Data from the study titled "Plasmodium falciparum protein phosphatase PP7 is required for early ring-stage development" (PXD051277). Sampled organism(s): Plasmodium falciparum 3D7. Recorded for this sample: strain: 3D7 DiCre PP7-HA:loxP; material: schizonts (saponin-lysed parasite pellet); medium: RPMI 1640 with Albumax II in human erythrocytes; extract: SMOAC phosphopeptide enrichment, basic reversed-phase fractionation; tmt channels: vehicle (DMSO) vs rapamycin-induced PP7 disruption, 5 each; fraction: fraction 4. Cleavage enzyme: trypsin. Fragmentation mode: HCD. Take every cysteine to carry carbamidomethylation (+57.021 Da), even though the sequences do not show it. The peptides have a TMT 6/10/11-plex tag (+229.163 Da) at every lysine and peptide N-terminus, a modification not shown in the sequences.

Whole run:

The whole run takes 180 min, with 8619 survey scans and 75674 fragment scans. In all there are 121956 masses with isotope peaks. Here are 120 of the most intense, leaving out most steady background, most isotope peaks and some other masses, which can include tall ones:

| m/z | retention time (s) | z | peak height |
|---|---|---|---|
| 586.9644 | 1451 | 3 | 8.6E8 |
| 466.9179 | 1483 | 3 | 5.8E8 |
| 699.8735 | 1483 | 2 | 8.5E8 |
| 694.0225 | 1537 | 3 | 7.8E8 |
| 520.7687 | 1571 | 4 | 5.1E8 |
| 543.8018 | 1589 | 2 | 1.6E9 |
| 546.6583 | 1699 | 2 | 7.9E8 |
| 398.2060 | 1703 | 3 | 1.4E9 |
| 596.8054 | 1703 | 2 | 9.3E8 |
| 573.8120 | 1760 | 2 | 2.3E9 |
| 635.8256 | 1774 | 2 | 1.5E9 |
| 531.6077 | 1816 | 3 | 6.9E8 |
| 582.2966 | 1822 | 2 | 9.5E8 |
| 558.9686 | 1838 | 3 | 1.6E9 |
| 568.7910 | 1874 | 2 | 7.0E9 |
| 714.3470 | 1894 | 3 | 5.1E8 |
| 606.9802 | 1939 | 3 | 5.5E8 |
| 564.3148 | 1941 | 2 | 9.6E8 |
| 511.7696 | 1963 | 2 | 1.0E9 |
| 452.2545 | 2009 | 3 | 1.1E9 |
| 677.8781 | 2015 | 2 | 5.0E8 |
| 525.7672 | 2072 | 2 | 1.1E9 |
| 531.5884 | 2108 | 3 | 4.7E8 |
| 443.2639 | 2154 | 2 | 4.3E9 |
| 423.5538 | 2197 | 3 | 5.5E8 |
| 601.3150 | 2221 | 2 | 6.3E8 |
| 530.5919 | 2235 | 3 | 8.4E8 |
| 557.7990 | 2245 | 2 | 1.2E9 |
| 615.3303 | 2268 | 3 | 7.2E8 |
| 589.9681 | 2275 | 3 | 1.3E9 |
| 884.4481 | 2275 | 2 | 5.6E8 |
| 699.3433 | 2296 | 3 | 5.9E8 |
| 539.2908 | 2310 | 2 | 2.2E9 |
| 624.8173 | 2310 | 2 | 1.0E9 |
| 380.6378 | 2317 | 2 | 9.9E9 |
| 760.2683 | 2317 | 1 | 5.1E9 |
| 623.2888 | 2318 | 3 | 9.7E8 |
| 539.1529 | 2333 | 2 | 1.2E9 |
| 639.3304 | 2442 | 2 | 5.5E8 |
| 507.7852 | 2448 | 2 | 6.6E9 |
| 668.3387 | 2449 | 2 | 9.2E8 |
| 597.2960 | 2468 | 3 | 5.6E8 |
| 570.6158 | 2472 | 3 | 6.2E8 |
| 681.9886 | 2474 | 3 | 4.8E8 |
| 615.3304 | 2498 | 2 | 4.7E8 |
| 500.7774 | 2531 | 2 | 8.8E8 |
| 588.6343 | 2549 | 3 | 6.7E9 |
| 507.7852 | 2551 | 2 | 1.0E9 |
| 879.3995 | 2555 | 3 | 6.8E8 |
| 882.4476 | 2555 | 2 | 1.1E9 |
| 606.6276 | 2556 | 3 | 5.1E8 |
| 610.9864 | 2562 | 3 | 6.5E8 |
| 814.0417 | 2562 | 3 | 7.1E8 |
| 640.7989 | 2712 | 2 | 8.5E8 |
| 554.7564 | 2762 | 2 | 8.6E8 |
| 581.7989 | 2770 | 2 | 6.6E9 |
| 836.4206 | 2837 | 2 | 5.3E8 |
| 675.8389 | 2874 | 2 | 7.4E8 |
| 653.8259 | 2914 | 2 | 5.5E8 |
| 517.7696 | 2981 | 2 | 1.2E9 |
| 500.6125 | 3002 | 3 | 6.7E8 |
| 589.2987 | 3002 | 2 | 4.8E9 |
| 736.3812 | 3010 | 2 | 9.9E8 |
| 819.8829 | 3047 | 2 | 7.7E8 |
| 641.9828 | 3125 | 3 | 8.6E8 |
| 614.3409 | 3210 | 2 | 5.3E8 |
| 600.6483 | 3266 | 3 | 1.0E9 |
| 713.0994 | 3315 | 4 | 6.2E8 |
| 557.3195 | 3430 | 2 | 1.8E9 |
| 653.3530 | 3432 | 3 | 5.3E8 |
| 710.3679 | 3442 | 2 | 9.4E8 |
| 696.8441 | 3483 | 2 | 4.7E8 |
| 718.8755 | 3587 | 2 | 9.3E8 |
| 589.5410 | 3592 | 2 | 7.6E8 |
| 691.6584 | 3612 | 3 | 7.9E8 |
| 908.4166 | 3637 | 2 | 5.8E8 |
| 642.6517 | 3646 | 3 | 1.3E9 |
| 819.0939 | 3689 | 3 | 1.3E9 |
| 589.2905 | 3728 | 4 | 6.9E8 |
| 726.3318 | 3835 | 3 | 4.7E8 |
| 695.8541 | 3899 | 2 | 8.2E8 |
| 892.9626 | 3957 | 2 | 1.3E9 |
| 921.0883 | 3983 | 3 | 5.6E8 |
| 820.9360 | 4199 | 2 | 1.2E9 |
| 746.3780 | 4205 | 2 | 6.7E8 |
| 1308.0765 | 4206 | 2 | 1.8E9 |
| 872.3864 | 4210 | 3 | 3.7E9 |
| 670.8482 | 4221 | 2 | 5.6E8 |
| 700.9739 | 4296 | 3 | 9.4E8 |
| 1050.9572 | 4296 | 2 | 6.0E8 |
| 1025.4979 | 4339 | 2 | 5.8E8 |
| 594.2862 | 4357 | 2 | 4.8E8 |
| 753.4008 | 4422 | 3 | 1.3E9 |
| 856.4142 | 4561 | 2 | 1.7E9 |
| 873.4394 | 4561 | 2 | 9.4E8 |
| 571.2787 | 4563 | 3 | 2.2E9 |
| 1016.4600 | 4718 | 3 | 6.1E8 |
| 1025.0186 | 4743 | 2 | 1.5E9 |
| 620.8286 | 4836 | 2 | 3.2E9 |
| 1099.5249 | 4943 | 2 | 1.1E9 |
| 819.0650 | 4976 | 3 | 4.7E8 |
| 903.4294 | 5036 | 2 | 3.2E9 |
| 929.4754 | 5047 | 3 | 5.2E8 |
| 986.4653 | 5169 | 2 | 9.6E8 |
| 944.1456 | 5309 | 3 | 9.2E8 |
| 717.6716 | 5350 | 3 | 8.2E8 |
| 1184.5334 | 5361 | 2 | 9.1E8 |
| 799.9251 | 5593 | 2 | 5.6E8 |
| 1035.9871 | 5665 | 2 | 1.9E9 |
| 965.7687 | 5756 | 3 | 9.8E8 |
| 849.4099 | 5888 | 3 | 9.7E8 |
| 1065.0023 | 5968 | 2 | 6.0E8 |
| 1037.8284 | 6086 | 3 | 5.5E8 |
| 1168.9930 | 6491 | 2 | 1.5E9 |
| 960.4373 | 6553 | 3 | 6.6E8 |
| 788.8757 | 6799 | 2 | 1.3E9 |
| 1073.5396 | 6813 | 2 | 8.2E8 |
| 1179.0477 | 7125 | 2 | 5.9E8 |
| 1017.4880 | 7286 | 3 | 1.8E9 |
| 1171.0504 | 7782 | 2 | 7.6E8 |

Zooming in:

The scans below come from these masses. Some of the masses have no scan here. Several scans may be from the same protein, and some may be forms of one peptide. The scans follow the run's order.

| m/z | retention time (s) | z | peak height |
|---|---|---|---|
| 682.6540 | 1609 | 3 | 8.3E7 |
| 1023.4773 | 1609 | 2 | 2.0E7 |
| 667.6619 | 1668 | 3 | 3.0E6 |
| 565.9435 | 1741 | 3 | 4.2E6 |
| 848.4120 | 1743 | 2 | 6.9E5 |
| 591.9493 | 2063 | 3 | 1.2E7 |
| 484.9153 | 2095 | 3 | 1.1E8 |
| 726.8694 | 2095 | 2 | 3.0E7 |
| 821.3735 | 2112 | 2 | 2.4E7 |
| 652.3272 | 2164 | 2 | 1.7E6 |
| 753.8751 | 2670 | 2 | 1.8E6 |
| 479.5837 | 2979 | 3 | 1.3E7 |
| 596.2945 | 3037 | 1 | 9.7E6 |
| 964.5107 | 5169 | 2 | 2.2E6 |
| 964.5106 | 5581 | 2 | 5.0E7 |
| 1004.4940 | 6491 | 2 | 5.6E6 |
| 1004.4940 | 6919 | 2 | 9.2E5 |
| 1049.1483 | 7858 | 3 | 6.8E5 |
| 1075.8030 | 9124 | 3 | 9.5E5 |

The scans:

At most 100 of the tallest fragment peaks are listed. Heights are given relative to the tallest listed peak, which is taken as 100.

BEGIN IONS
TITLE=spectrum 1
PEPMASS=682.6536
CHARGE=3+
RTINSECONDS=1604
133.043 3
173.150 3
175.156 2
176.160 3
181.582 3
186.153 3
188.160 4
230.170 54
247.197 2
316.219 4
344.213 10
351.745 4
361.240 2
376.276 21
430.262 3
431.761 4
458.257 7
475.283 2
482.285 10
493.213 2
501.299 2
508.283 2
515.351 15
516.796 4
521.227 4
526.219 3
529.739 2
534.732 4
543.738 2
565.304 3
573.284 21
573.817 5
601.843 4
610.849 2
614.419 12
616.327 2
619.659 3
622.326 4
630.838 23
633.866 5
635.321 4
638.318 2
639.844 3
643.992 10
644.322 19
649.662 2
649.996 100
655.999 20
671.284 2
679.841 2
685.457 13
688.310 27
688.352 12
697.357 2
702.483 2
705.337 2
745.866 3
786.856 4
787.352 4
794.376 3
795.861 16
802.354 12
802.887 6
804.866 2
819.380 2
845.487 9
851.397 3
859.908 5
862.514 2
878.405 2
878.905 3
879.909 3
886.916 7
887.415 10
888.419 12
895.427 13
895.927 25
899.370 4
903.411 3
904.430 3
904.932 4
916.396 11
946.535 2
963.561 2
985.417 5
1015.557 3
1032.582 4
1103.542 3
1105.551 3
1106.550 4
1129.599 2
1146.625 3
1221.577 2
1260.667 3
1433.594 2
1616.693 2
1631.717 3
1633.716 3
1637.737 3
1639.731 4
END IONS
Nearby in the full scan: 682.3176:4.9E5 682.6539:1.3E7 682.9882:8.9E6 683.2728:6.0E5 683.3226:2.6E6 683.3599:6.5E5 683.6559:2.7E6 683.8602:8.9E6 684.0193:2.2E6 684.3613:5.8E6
Candidates:
1. NNDDNNS(ph)TCAVRK: 99%
Protein: Regulator of chromosome condensation, putative (PF3D7_0418600, Q8I1Q1)
Peak labels:
m/z 133.04: imm(C(cam))
m/z 230.17: intact tag
m/z 316.22: a1+
m/z 344.21: b1+
m/z 351.75: y4++
m/z 376.28: y1+
m/z 430.26: a2+
m/z 431.76: y5++
m/z 458.26: b2+
m/z 482.29: y6++
m/z 515.35: y2-NH3+
m/z 516.80: y7-H3PO4++
m/z 573.28: b3+
m/z 573.82: y8-H3PO4++
m/z 614.42: y3-NH3+
m/z 630.84: y9-H3PO4++
m/z 650.00: parent-H3PO4+++
m/z 671.28: b4-NH3+
m/z 685.46: y4-NH3+
m/z 688.31: b4+
m/z 688.35: y10-H3PO4++
m/z 702.48: y4+
m/z 745.87: y11-H3PO4++
m/z 786.86: b12-H3PO4++
m/z 787.35: b12-H3PO4++ 13C
m/z 802.35: b5+
m/z 802.89: y12-H3PO4++
m/z 845.49: y5-NH3+
m/z 862.51: y5+
m/z 899.37: b6-NH3+
m/z 916.40: b6+
m/z 946.54: y6-NH3+
m/z 963.56: y6+
m/z 985.42: b7-H3PO4+
m/z 1032.58: y7-H3PO4+
m/z 1146.63: y8-H3PO4+
m/z 1260.67: y9-H3PO4+

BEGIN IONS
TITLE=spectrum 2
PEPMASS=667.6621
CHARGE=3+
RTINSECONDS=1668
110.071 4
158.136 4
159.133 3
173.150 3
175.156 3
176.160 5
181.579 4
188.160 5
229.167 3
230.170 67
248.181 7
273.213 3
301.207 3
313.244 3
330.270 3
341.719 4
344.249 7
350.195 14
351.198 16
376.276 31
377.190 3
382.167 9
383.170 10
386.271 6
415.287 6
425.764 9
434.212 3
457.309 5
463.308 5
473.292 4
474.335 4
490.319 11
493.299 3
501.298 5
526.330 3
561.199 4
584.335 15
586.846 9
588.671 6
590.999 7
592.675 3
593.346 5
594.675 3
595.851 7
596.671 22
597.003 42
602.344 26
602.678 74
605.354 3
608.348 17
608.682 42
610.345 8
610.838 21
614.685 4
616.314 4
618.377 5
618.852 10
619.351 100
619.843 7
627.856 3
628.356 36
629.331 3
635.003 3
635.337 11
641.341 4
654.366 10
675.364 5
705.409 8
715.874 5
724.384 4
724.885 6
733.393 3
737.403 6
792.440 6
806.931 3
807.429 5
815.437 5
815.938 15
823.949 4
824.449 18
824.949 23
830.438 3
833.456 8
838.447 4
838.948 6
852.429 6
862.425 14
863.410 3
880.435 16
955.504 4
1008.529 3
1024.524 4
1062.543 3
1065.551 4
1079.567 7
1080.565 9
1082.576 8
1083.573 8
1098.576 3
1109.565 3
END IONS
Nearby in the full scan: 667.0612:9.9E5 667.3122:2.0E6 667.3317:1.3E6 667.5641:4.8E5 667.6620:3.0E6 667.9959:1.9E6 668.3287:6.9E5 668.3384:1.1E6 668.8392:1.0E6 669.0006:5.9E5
Candidates:
1. ARS(ph)RVS(ph)YSSQNK: 85%
Protein: Regulator of chromosome condensation, putative (PF3D7_0418600, Q8I1Q1)
Peak labels:
m/z 230.17: intact tag
m/z 273.21: a1+
m/z 301.21: b1+
m/z 341.72: b4-H3PO4++
m/z 376.28: y1+
m/z 457.31: b2+
m/z 473.29: y2-NH3+
m/z 490.32: y2+
m/z 526.33: b3-H3PO4+
m/z 618.38: y3+
m/z 635.00: parent-H3PO4+++
m/z 705.41: y4+
m/z 792.44: y5+
m/z 955.50: y6+
m/z 1024.52: y7-H3PO4+

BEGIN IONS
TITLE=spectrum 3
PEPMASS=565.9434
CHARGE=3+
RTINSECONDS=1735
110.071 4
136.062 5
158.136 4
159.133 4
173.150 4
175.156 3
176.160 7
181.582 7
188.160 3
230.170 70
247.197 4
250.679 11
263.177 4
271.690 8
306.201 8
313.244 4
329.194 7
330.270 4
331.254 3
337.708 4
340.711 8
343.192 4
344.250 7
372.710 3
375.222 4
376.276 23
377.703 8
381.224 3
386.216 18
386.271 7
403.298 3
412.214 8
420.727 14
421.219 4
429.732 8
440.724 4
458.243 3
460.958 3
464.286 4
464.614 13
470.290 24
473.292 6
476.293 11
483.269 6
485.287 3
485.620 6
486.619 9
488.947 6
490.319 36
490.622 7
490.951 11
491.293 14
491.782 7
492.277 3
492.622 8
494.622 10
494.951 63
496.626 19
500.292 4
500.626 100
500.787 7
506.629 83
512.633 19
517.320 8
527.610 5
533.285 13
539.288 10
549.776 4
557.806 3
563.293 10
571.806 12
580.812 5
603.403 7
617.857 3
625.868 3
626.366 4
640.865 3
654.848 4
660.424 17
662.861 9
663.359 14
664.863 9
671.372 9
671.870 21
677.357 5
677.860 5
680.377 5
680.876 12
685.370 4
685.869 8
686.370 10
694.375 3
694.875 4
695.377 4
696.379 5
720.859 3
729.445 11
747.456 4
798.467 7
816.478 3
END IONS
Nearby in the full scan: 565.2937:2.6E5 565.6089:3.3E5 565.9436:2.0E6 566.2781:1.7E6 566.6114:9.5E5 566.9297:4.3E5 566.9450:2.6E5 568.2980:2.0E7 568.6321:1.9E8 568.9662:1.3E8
Candidates:
1. RRCS(ph)S(ph)GINK: 99%
Protein: Regulator of chromosome condensation, putative (PF3D7_0418600, Q8I1Q1)
Peak labels:
m/z 230.17: intact tag
m/z 263.18: b2-NH3++
m/z 271.69: b2++
m/z 343.19: b3-NH3++
m/z 376.28: y1+
m/z 386.22: b4-H3PO4++
m/z 386.27: b1+
m/z 473.29: y2-NH3+
m/z 490.32: y2+
m/z 533.29: parent-H3PO4+++
m/z 603.40: y3+
m/z 660.42: y4+
m/z 685.37: b3-NH3+
m/z 729.45: y5-H3PO4+

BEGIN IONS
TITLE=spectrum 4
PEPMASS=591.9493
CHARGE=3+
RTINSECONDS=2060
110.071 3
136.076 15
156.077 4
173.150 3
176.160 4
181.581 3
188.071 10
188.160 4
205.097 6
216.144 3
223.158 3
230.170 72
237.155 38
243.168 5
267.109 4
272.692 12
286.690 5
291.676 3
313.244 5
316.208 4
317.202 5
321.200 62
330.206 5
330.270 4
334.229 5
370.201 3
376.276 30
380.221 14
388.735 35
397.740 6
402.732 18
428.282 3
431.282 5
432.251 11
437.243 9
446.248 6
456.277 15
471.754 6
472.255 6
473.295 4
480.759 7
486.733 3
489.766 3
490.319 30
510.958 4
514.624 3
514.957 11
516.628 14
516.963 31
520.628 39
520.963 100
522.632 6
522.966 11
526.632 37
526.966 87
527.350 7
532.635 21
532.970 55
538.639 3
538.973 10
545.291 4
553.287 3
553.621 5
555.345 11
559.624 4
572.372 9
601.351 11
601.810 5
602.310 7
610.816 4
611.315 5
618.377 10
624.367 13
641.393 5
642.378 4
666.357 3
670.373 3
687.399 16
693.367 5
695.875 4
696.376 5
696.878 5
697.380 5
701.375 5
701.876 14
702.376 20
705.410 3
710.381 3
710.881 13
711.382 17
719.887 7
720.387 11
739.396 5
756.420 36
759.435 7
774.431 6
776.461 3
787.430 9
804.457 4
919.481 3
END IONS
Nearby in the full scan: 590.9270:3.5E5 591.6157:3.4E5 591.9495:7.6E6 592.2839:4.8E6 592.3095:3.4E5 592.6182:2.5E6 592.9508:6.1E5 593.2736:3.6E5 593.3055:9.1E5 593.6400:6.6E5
Relative to scan 2, this peptide measures about 227.14 Da lighter. The peaks in common include that scan's y1+, y2+ and y3+.
Candidates:
1. SRVS(ph)YSS(ph)QNK: 75%
2. SRVS(ph)YS(ph)SQNK: 20%
Protein: Regulator of chromosome condensation, putative (PF3D7_0418600, Q8I1Q1)
Peak labels (first sequence):
m/z 136.08: imm(Y)
m/z 230.17: intact tag
m/z 237.16: b2++
m/z 286.69: b3++
m/z 317.20: b1+
m/z 321.20: b4-H3PO4++
m/z 376.28: y1+
m/z 402.73: b5-H3PO4++
m/z 446.25: b6-H3PO4++
m/z 456.28: b2-NH3+
m/z 490.32: y2+
m/z 555.35: b3-NH3+
m/z 572.37: b3+
m/z 601.35: y3-NH3+
m/z 618.38: y3+
m/z 641.39: b4-H3PO4+
m/z 687.40: y4-H3PO4+
m/z 774.43: y5-H3PO4+
m/z 804.46: b5-H3PO4+

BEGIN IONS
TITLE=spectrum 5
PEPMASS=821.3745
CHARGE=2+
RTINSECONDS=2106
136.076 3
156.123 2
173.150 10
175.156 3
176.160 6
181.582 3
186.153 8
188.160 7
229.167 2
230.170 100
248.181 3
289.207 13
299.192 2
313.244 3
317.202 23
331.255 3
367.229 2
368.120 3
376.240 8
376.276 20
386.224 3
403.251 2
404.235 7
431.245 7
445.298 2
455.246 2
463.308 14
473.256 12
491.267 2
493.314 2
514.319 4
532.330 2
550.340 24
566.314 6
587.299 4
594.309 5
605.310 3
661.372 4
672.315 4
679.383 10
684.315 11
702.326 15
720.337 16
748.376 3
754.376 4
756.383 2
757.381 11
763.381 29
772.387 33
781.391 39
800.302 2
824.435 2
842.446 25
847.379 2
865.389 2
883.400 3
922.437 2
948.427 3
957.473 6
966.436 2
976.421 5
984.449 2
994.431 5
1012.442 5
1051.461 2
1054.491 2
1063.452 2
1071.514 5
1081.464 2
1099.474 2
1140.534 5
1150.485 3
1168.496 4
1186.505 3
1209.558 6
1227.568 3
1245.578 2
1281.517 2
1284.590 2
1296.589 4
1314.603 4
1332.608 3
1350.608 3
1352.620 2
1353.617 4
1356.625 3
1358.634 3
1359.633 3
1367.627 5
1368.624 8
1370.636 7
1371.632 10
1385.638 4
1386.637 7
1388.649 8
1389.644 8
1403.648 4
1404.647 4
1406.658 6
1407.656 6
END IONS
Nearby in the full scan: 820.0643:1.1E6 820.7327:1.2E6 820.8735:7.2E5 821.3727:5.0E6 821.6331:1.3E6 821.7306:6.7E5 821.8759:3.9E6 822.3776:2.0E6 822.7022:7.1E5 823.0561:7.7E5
Candidates:
1. SSS(ph)NDYESSK: 98%
Protein: Exportin-T (PF3D7_1315900, A0A5K1K8Q1)
Peak labels:
m/z 136.08: imm(Y)
m/z 230.17: intact tag
m/z 289.21: a1+
m/z 317.20: b1+
m/z 376.24: a2+
m/z 376.28: y1+
m/z 386.22: b2-H2O+
m/z 404.24: b2+
m/z 445.30: y2-H2O+
m/z 463.31: y2+
m/z 473.26: b3-H3PO4+
m/z 532.33: y3-H2O+
m/z 550.34: y3+
m/z 587.30: b4-H3PO4+
m/z 661.37: y4-H2O+
m/z 679.38: y4+
m/z 702.33: b5-H3PO4+
m/z 772.39: parent-H3PO4++
m/z 800.30: b5+
m/z 824.44: y5-H2O+
m/z 842.45: y5+
m/z 865.39: b6-H3PO4+
m/z 957.47: y6+
m/z 994.43: b7-H3PO4+
m/z 1054.49: y7-NH3+
m/z 1071.51: y7+
m/z 1081.46: b8-H3PO4+
m/z 1140.53: y8-H3PO4+
m/z 1168.50: b9-H3PO4+
m/z 1227.57: y9-H3PO4+

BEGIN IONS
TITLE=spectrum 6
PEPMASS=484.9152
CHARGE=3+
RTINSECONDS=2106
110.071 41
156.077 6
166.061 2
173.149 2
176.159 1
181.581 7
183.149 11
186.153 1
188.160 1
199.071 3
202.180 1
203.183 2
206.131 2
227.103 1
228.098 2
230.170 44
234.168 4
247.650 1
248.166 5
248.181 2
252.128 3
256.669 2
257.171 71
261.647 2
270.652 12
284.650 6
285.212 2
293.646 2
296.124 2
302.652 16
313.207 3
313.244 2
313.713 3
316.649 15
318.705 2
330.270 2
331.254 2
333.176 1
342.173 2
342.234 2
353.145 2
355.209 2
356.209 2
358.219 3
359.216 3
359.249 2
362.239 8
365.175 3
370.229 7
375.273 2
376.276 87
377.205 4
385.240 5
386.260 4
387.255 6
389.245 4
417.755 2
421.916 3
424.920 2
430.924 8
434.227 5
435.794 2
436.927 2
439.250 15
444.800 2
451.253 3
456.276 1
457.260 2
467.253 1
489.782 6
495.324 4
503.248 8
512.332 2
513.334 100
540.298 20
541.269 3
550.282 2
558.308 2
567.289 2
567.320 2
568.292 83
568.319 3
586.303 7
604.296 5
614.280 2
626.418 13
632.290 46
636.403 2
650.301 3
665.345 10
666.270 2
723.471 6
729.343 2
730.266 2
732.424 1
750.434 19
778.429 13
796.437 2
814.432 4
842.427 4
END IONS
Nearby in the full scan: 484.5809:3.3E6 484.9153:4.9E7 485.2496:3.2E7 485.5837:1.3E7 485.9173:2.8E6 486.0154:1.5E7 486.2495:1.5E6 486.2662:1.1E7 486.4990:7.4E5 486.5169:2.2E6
Candidates:
1. M(ox)GS(ph)EPIHK: 99%
Protein: Regulator of chromosome condensation, putative (PF3D7_0418600, Q8I1Q1)
Peak labels:
m/z 110.07: imm(H)
m/z 227.10: int. EP
m/z 230.17: intact tag
m/z 257.17: y2++
m/z 313.71: y3++
m/z 359.25: y1-NH3+
m/z 362.24: y4++
m/z 370.23: b2-CH4SO+
m/z 376.28: y1+
m/z 377.21: b1+
m/z 417.76: y5-H2O++
m/z 434.23: b2+
m/z 489.78: y7-H3PO4++
m/z 495.32: y2-H2O+
m/z 503.25: b3-H3PO4+
m/z 513.33: y2+
m/z 626.42: y3+
m/z 632.29: b4-H3PO4+
m/z 666.27: b4-CH4SO+
m/z 723.47: y4+
m/z 729.34: b5-H3PO4+
m/z 730.27: b4+
m/z 842.43: b6-H3PO4+

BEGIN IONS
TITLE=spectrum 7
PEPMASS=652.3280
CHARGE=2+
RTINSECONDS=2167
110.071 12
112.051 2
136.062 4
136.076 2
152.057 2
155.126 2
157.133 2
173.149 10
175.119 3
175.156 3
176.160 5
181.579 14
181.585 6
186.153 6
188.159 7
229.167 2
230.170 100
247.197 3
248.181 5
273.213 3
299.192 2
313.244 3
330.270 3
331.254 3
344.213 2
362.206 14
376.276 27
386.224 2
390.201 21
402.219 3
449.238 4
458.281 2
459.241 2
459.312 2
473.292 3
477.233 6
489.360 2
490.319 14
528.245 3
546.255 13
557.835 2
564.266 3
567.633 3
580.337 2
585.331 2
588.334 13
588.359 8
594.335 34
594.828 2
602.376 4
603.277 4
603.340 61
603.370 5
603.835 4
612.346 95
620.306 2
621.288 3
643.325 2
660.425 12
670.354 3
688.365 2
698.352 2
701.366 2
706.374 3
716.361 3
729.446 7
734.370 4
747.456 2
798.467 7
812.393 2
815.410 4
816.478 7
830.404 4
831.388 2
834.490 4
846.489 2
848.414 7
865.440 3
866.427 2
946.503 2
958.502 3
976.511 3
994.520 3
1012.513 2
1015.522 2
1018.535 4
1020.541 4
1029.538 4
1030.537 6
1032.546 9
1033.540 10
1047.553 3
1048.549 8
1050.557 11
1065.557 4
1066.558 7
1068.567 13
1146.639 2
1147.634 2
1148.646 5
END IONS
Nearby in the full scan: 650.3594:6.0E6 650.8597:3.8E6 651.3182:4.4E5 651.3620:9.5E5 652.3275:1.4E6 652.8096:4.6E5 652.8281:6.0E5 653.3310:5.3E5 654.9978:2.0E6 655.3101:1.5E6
Against scan 3, this peptide measures about 392.17 Da lighter. Shared peaks include that scan's y1+, y2+ and y4+.
Candidates:
1. CSS(ph)GINK: 98%
Protein: Regulator of chromosome condensation, putative (PF3D7_0418600, Q8I1Q1)
Peak labels:
m/z 230.17: intact tag
m/z 362.21: a1+
m/z 376.28: y1+
m/z 390.20: b1+
m/z 449.24: a2+
m/z 473.29: y2-NH3+
m/z 477.23: b2+
m/z 490.32: y2+
m/z 546.26: b3-H3PO4+
m/z 603.28: b4-H3PO4+
m/z 603.34: parent-H3PO4++
m/z 643.33: parent-H2O++
m/z 660.43: y4+
m/z 716.36: b5-H3PO4+
m/z 729.45: y5-H3PO4+
m/z 816.48: y6-H3PO4+
m/z 830.40: b6-H3PO4+

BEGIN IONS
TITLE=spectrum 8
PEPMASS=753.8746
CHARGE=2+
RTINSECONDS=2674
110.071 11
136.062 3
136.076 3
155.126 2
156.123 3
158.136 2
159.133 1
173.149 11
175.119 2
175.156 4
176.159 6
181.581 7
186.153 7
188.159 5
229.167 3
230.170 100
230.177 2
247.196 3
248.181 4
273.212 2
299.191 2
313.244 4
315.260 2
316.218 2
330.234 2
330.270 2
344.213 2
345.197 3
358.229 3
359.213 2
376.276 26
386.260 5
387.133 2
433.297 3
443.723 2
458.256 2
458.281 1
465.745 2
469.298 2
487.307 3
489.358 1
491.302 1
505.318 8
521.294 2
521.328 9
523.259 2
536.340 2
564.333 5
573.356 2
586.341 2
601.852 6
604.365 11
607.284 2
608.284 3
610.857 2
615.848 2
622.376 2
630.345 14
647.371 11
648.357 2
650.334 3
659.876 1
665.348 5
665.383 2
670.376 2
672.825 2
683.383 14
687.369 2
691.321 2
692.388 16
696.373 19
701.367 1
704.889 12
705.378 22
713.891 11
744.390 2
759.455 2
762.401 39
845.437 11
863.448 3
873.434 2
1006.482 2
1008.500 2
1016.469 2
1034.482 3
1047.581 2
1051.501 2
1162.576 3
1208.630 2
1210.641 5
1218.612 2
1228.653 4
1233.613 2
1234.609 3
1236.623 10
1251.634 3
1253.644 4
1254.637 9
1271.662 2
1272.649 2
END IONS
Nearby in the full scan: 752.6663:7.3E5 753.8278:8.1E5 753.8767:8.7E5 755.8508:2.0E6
Candidates: unassigned

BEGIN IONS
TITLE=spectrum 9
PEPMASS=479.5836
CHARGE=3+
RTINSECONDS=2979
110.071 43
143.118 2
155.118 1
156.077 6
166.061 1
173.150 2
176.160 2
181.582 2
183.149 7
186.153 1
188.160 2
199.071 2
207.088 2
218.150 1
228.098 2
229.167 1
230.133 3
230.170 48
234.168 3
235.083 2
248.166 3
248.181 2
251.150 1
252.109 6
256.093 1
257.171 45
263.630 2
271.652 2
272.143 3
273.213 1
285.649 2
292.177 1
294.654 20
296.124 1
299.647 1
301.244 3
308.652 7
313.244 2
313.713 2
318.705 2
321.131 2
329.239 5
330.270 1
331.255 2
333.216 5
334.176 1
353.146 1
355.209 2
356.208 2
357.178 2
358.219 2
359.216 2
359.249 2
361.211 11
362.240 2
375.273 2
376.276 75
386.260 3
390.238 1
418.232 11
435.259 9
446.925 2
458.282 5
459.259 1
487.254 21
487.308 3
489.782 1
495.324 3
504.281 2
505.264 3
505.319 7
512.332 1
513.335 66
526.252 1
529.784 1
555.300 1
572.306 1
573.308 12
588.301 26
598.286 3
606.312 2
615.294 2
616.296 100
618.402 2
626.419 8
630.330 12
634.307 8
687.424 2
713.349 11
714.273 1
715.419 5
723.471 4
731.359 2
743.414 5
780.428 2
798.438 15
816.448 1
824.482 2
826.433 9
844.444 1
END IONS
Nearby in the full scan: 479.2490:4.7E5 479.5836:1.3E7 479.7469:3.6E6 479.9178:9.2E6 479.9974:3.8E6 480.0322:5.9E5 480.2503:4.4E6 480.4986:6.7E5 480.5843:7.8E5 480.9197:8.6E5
Compared with scan 6, the neutral mass is about 15.99 Da lighter. The peaks in common include scan 6's y1+, y2+, y2++, y3+, y3++, y4+ and y4++. Moved by the same mass: that scan's b1+ to 361.21, b2+ to 418.23, b4+ to 714.27.
Candidates:
1. MGS(ph)EPIHK: 99%
Protein: Regulator of chromosome condensation, putative (PF3D7_0418600, Q8I1Q1)
Peak labels:
m/z 110.07: imm(H)
m/z 230.17: intact tag
m/z 251.15: int. IH
m/z 257.17: y2++
m/z 313.71: y3++
m/z 333.22: a1+
m/z 359.25: y1-NH3+
m/z 361.21: b1+
m/z 362.24: y4++
m/z 376.28: y1+
m/z 390.24: a2+
m/z 418.23: b2+
m/z 446.93: parent-H3PO4+++
m/z 487.25: b3-H3PO4+
m/z 489.78: y7-H3PO4++
m/z 495.32: y2-H2O+
m/z 513.34: y2+
m/z 616.30: b4-H3PO4+
m/z 626.42: y3+
m/z 713.35: b5-H3PO4+
m/z 714.27: b4+
m/z 723.47: y4+
m/z 826.43: b6-H3PO4+

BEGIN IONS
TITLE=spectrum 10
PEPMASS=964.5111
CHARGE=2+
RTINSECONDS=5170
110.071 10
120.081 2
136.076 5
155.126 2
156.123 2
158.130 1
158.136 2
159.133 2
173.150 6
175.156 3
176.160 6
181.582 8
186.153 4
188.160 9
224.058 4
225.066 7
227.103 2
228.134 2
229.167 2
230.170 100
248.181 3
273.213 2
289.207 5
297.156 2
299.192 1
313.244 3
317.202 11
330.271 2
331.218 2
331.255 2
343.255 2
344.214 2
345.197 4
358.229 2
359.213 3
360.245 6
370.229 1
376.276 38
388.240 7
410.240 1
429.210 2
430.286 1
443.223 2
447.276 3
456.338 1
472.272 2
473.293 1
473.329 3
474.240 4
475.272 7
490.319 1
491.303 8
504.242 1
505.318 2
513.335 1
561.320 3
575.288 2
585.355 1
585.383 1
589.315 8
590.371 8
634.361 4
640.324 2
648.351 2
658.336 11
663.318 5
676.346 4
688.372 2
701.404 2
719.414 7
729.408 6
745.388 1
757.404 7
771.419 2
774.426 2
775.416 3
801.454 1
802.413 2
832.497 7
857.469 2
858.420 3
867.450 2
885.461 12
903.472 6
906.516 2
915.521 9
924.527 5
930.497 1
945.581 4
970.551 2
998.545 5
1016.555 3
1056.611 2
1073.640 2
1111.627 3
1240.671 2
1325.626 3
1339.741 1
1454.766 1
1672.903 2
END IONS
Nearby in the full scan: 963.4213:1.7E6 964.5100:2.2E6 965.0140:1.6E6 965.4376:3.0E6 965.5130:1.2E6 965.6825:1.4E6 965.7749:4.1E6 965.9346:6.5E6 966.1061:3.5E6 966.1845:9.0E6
Candidates:
1. SASNS(ph)VQIIEVDK: 99%
Protein: Regulator of chromosome condensation, putative (PF3D7_0418600, Q8I1Q1)
Peak labels:
m/z 230.17: intact tag
m/z 289.21: a1+
m/z 317.20: b1+
m/z 360.25: a2+
m/z 370.23: b2-H2O+
m/z 376.28: y1+
m/z 388.24: b2+
m/z 447.28: a3+
m/z 473.29: y6++
m/z 475.27: b3+
m/z 491.30: y2+
m/z 561.32: a4+
m/z 589.32: b4+
m/z 590.37: y3+
m/z 658.34: b5-H3PO4+
m/z 701.40: y4-H2O+
m/z 719.41: y4+
m/z 757.40: b6-H3PO4+
m/z 832.50: y5+
m/z 885.46: b7-H3PO4+
m/z 915.52: parent-H3PO4++
m/z 945.58: y6+
m/z 998.55: b8-H3PO4+
m/z 1056.61: y7-NH3+
m/z 1073.64: y7+
m/z 1111.63: b9-H3PO4+
m/z 1240.67: b10-H3PO4+
m/z 1339.74: b11-H3PO4+
m/z 1454.77: b12-H3PO4+

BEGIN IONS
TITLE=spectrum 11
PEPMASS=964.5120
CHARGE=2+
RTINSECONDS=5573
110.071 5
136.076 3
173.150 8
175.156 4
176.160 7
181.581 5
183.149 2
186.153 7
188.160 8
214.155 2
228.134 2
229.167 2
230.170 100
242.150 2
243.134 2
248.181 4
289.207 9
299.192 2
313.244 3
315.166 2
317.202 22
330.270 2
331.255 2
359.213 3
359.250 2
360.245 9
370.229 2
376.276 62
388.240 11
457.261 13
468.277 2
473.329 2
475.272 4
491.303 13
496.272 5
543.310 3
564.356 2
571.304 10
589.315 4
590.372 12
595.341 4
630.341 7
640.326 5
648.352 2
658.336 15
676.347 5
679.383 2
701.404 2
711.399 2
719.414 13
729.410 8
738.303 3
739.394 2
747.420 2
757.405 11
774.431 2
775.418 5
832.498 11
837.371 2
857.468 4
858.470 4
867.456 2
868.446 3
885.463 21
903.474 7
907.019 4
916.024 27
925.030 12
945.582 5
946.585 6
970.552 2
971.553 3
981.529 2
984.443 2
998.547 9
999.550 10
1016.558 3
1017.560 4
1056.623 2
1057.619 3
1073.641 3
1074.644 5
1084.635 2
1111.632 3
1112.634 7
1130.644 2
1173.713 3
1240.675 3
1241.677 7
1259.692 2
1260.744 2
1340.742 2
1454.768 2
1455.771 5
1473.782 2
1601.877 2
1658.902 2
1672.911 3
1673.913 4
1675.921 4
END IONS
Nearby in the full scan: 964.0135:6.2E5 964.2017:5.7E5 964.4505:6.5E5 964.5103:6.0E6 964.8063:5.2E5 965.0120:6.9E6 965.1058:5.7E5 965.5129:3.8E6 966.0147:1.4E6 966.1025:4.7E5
The same precursor as scan 10, but 7 min later. Recurring here: that scan's b4+, y1+, y2+, y3+, y4+, y5+, y6+ and y7+.
Candidates:
1. SASNS(ph)VQIIEVDK: 90%
2. SAS(ph)NSVQIIEVDK: 5%
Protein: Regulator of chromosome condensation, putative (PF3D7_0418600, Q8I1Q1)
Peak labels (first sequence):
m/z 214.16: int. QI-CO
m/z 228.13: int. VQ
m/z 230.17: intact tag
m/z 242.15: int. QI
m/z 243.13: int. IE
m/z 289.21: a1+
m/z 317.20: b1+
m/z 359.25: y1-NH3+
m/z 360.25: a2+
m/z 370.23: b2-H2O+
m/z 376.28: y1+
m/z 388.24: b2+
m/z 457.26: b3-H2O+
m/z 475.27: b3+
m/z 491.30: y2+
m/z 571.30: b4-H2O+
m/z 589.32: b4+
m/z 590.37: y3+
m/z 658.34: b5-H3PO4+
m/z 701.40: y4-H2O+
m/z 719.41: y4+
m/z 738.30: b5-H2O+
m/z 757.41: b6-H3PO4+
m/z 832.50: y5+
m/z 837.37: b6-H2O+
m/z 885.46: b7-H3PO4+
m/z 945.58: y6+
m/z 998.55: b8-H3PO4+
m/z 999.55: b8-H3PO4+ 13C
m/z 1056.62: y7-NH3+
m/z 1057.62: y7-NH3+ 13C
m/z 1073.64: y7+
m/z 1111.63: b9-H3PO4+
m/z 1240.68: b10-H3PO4+
m/z 1454.77: b12-H3PO4+

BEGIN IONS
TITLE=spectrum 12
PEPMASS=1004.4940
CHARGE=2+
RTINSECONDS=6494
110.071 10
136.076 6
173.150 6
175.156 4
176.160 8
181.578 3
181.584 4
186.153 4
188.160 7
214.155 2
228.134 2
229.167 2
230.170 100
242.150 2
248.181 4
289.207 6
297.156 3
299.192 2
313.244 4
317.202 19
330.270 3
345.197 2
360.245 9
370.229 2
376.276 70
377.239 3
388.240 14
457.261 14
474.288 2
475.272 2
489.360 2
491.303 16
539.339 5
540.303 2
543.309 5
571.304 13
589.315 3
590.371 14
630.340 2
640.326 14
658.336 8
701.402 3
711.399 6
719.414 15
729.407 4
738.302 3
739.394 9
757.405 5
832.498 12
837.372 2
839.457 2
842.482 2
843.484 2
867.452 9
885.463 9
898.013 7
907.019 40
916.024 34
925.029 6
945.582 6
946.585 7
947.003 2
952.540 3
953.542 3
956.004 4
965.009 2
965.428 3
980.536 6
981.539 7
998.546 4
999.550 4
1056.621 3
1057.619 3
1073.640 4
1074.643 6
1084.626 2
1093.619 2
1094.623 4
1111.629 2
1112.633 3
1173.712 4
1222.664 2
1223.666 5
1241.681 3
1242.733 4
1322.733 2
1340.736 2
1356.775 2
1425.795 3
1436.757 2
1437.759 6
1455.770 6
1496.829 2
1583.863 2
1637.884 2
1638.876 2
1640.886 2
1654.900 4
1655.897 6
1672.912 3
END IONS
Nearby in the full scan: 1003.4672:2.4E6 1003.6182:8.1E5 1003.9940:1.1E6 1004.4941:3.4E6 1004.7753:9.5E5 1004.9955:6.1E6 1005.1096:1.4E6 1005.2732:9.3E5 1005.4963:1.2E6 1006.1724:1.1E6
Compared with scan 11, this peptide measures about 79.96 Da heavier. Shared peaks include that scan's b2+, y1+, y2+, y3+, y4+, y5+, y6+ and y7+.
Candidates:
1. SAS(ph)NS(ph)VQIIEVDK: 99%
Protein: Regulator of chromosome condensation, putative (PF3D7_0418600, Q8I1Q1)
Peak labels:
m/z 230.17: intact tag
m/z 289.21: a1+
m/z 317.20: b1+
m/z 360.25: a2+
m/z 370.23: b2-H2O+
m/z 376.28: y1+
m/z 388.24: b2+
m/z 457.26: b3-H3PO4+
m/z 491.30: y2+
m/z 571.30: b4-H3PO4+
m/z 590.37: y3+
m/z 701.40: y4-H2O+
m/z 719.41: y4+
m/z 738.30: b5-H3PO4+
m/z 832.50: y5+
m/z 837.37: b6-H3PO4+
m/z 945.58: y6+
m/z 946.59: y6+ 13C
m/z 965.43: b7-H3PO4+
m/z 1056.62: y7-NH3+
m/z 1057.62: y7-NH3+ 13C
m/z 1073.64: y7+

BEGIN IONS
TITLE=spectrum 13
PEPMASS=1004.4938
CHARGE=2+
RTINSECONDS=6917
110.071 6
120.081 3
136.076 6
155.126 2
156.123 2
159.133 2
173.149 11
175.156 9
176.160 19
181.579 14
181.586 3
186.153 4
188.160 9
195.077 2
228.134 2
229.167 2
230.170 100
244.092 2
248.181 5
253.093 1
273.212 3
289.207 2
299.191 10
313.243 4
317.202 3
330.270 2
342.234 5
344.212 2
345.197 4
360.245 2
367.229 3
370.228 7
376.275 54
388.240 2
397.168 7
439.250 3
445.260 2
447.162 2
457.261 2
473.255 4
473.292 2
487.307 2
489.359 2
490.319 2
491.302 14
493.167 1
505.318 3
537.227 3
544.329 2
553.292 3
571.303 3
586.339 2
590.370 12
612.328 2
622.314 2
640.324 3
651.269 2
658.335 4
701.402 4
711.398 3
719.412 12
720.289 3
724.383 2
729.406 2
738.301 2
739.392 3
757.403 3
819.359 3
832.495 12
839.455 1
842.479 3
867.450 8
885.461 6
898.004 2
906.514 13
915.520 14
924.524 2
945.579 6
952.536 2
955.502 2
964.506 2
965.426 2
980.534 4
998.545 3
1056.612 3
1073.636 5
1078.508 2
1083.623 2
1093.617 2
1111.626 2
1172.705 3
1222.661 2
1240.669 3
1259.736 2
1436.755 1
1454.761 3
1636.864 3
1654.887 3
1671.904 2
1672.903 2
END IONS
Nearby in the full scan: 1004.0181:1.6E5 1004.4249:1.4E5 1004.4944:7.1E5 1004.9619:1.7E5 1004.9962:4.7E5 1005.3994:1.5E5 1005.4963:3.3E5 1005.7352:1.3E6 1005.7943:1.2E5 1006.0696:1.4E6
The same precursor as scan 12, but 7 min later. A modification may sit on another residue here, which would move the fragments between the two sites. Shared peaks include that scan's y1+, y2+, y3+, y4+, y5+, y6+ and y7+.
Candidates:
1. S(ph)ASNS(ph)VQIIEVDK: 70%
2. S(ph)AS(ph)NSVQIIEVDK: 20%
3. SAS(ph)NS(ph)VQIIEVDK: 10%
Protein: Regulator of chromosome condensation, putative (PF3D7_0418600, Q8I1Q1)
Peak labels (first sequence):
m/z 230.17: intact tag
m/z 370.23: b2-H3PO4+
m/z 376.28: y1+
m/z 397.17: b1+
m/z 457.26: b3-H3PO4+
m/z 473.29: y6++
m/z 491.30: y2+
m/z 537.23: b3-H2O+
m/z 571.30: b4-H3PO4+
m/z 590.37: y3+
m/z 651.27: b4-H2O+
m/z 701.40: y4-H2O+
m/z 719.41: y4+
m/z 738.30: b5-H3PO4+
m/z 832.50: y5+
m/z 945.58: y6+
m/z 955.50: parent-H3PO4++
m/z 965.43: b7-H3PO4+
m/z 1056.61: y7-NH3+
m/z 1073.64: y7+
m/z 1078.51: b8-H3PO4+
m/z 1172.71: y8+

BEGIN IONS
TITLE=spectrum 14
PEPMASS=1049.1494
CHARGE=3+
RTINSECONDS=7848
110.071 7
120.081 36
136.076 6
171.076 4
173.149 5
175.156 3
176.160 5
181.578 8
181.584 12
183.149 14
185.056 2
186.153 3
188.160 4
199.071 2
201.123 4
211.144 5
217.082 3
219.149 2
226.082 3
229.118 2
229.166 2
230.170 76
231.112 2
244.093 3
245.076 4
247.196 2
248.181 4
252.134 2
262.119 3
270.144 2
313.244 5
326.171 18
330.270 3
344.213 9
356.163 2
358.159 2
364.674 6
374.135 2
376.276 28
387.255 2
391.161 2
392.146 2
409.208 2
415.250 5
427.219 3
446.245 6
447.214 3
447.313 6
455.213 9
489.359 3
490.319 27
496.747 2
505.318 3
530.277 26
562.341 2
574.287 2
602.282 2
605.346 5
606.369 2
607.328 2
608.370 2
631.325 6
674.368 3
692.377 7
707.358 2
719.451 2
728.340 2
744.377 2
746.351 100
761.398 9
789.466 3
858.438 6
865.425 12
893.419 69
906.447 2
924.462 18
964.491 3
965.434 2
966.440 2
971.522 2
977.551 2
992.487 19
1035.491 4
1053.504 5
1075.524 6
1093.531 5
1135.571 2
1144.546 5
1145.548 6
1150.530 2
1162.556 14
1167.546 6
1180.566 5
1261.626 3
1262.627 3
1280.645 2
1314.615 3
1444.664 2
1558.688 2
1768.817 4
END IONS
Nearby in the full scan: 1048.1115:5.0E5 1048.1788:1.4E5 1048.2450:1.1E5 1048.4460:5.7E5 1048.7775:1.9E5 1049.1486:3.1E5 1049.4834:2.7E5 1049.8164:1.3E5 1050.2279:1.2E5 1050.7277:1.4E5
Candidates:
1. NADTDFVTSVPLDEFNEYS(ph)SDNK: 95%
Protein: Regulator of chromosome condensation, putative (PF3D7_0418600, Q8I1Q1)
Peak labels:
m/z 120.08: imm(F)
m/z 136.08: imm(Y)
m/z 183.15: int. PL-CO
m/z 199.07: int. DT-H2O
m/z 201.12: int. VT
m/z 211.14: int. PL
m/z 217.08: int. DT
m/z 226.08: int. NE-H2O
m/z 229.12: int. LD
m/z 230.17: intact tag
m/z 244.09: int. NE
m/z 245.08: int. DE
m/z 262.12: int. FN
m/z 326.17: int. PLD
m/z 344.21: b1+
m/z 358.16: int. LDE
m/z 374.14: int. DEF-H2O
m/z 376.28: y1+
m/z 387.26: a2+
m/z 391.16: int. EFN
m/z 392.15: int. DEF
m/z 415.25: b2+
m/z 455.21: int. PLDE
m/z 490.32: y2+
m/z 530.28: b3+
m/z 602.28: int. PLDEF
m/z 605.35: y3+
m/z 631.33: b4+
m/z 674.37: y4-H2O+
m/z 692.38: y4+
m/z 728.34: b5-H2O+
m/z 746.35: b5+
m/z 761.40: y5-H3PO4+
m/z 865.43: a6+
m/z 893.42: b6+
m/z 924.46: y6-H3PO4+
m/z 964.49: a7+
m/z 992.49: b7+
m/z 1053.50: y7-H3PO4+
m/z 1075.52: b8-H2O+
m/z 1093.53: b8+
m/z 1162.56: b9-H2O+
m/z 1167.55: y8-H3PO4+
m/z 1180.57: b9+
m/z 1261.63: b10-H2O+
m/z 1262.63: b10-H2O+ 13C
m/z 1314.62: y9-H3PO4+
m/z 1558.69: y11-H3PO4+
m/z 1768.82: y13-H3PO4+

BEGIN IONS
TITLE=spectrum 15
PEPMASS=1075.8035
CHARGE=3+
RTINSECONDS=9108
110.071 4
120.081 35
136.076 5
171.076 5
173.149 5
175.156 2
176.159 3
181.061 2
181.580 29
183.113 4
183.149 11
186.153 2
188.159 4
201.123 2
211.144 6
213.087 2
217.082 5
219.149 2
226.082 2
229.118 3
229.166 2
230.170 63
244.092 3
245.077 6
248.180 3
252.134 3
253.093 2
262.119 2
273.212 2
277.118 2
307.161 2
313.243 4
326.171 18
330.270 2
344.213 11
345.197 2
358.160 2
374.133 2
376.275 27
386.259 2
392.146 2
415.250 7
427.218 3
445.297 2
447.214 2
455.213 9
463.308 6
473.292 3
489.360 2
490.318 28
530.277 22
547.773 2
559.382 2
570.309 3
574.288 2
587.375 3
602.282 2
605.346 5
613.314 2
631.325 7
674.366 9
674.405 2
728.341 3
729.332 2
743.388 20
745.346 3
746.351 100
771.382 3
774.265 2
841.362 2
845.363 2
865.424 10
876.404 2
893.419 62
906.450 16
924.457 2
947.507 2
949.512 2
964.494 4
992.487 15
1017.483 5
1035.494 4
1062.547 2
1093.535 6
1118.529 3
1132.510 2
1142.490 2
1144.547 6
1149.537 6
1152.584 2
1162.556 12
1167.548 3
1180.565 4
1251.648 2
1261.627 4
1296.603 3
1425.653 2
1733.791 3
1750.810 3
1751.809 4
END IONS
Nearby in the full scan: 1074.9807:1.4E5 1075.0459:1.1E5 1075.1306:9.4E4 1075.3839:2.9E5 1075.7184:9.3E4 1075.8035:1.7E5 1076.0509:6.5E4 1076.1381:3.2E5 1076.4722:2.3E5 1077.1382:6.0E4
Relative to scan 14, this peptide measures about 79.96 Da heavier. Recurring here: scan 14's b4+, b5+, b6+, b7+, b8+, y1+, y2+ and y3+.
Candidates:
1. NADTDFVTS(ph)VPLDEFNEYSS(ph)DNK: 50%
2. NADTDFVTSVPLDEFNEYS(ph)S(ph)DNK: 30%
3. NADTDFVTS(ph)VPLDEFNEYS(ph)SDNK: 10%
Protein: Regulator of chromosome condensation, putative (PF3D7_0418600, Q8I1Q1)
Peak labels (first sequence):
m/z 120.08: imm(F)
m/z 136.08: imm(Y)
m/z 183.11: int. VT-H2O
m/z 183.15: int. PL-CO
m/z 201.12: int. VT
m/z 211.14: int. PL
m/z 217.08: int. DT
m/z 226.08: int. NE-H2O
m/z 229.12: int. LD
m/z 230.17: intact tag
m/z 244.09: int. NE
m/z 245.08: int. DE
m/z 262.12: int. FN
m/z 277.12: int. EF
m/z 326.17: int. PLD
m/z 344.21: b1+
m/z 358.16: int. LDE
m/z 374.13: int. DEF-H2O
m/z 376.28: y1+
m/z 392.15: int. DEF
m/z 415.25: b2+
m/z 455.21: int. PLDE
m/z 473.29: y2-NH3+
m/z 490.32: y2+
m/z 530.28: b3+
m/z 602.28: int. PLDEF
m/z 605.35: y3+
m/z 613.31: b4-H2O+
m/z 631.33: b4+
m/z 674.37: y4-H3PO4+
m/z 728.34: b5-H2O+
m/z 729.33: b5-NH3+
m/z 746.35: b5+
m/z 841.36: y5-H2O+
m/z 865.42: a6+
m/z 893.42: b6+
m/z 924.46: y6-H3PO4+
m/z 964.49: a7+
m/z 992.49: b7+
m/z 1093.54: b8+
m/z 1162.56: b9-H3PO4+
m/z 1167.55: y8-H3PO4+
m/z 1261.63: b10-H3PO4+

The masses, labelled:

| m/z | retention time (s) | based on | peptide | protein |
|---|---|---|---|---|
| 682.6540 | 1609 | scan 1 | NNDDNNS(ph)TCAVRK | Regulator of chromosome condensation, putative (Q8I1Q1) |
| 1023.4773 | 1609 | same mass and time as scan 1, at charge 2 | NNDDNNS(ph)TCAVRK | Regulator of chromosome condensation, putative (Q8I1Q1) |
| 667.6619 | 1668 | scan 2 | ARS(ph)RVS(ph)YSSQNK | Regulator of chromosome condensation, putative (Q8I1Q1) |
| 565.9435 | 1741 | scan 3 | RRCS(ph)S(ph)GINK | Regulator of chromosome condensation, putative (Q8I1Q1) |
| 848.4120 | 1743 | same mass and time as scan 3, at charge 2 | RRCS(ph)S(ph)GINK | Regulator of chromosome condensation, putative (Q8I1Q1) |
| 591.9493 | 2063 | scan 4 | SRVS(ph)YSS(ph)QNK (site uncertain) | Regulator of chromosome condensation, putative (Q8I1Q1) |
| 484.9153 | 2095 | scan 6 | M(ox)GS(ph)EPIHK | Regulator of chromosome condensation, putative (Q8I1Q1) |
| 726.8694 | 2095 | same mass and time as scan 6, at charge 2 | M(ox)GS(ph)EPIHK | Regulator of chromosome condensation, putative (Q8I1Q1) |
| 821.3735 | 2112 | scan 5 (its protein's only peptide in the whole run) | SSS(ph)NDYESSK | Exportin-T (A0A5K1K8Q1) (rests on one peptide) |
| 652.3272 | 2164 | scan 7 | CSS(ph)GINK | Regulator of chromosome condensation, putative (Q8I1Q1) |
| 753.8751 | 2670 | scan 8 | no label | - |
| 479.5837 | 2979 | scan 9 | MGS(ph)EPIHK | Regulator of chromosome condensation, putative (Q8I1Q1) |
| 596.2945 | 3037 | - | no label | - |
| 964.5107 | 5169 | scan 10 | SASNS(ph)VQIIEVDK | Regulator of chromosome condensation, putative (Q8I1Q1) |
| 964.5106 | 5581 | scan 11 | SASNS(ph)VQIIEVDK (site uncertain) | Regulator of chromosome condensation, putative (Q8I1Q1) |
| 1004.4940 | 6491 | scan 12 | SAS(ph)NS(ph)VQIIEVDK | Regulator of chromosome condensation, putative (Q8I1Q1) |
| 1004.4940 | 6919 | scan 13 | S(ph)ASNS(ph)VQIIEVDK (site uncertain) | Regulator of chromosome condensation, putative (Q8I1Q1) |
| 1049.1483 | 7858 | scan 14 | NADTDFVTSVPLDEFNEYS(ph)SDNK | Regulator of chromosome condensation, putative (Q8I1Q1) |
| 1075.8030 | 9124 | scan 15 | NADTDFVTS(ph)VPLDEFNEYSS(ph)DNK (site uncertain) | Regulator of chromosome condensation, putative (Q8I1Q1) |

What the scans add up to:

- Scans 1, 2, 3, 4, 6, 7, 9, 10, 11, 12, 13, 14 and 15: 8 peptides of Regulator of chromosome condensation, putative (PF3D7_0418600, Q8I1Q1). These scans cover residues 1686-1693, 1695-1720, 1825-1847 and 1890-1910 of its 2011 residues.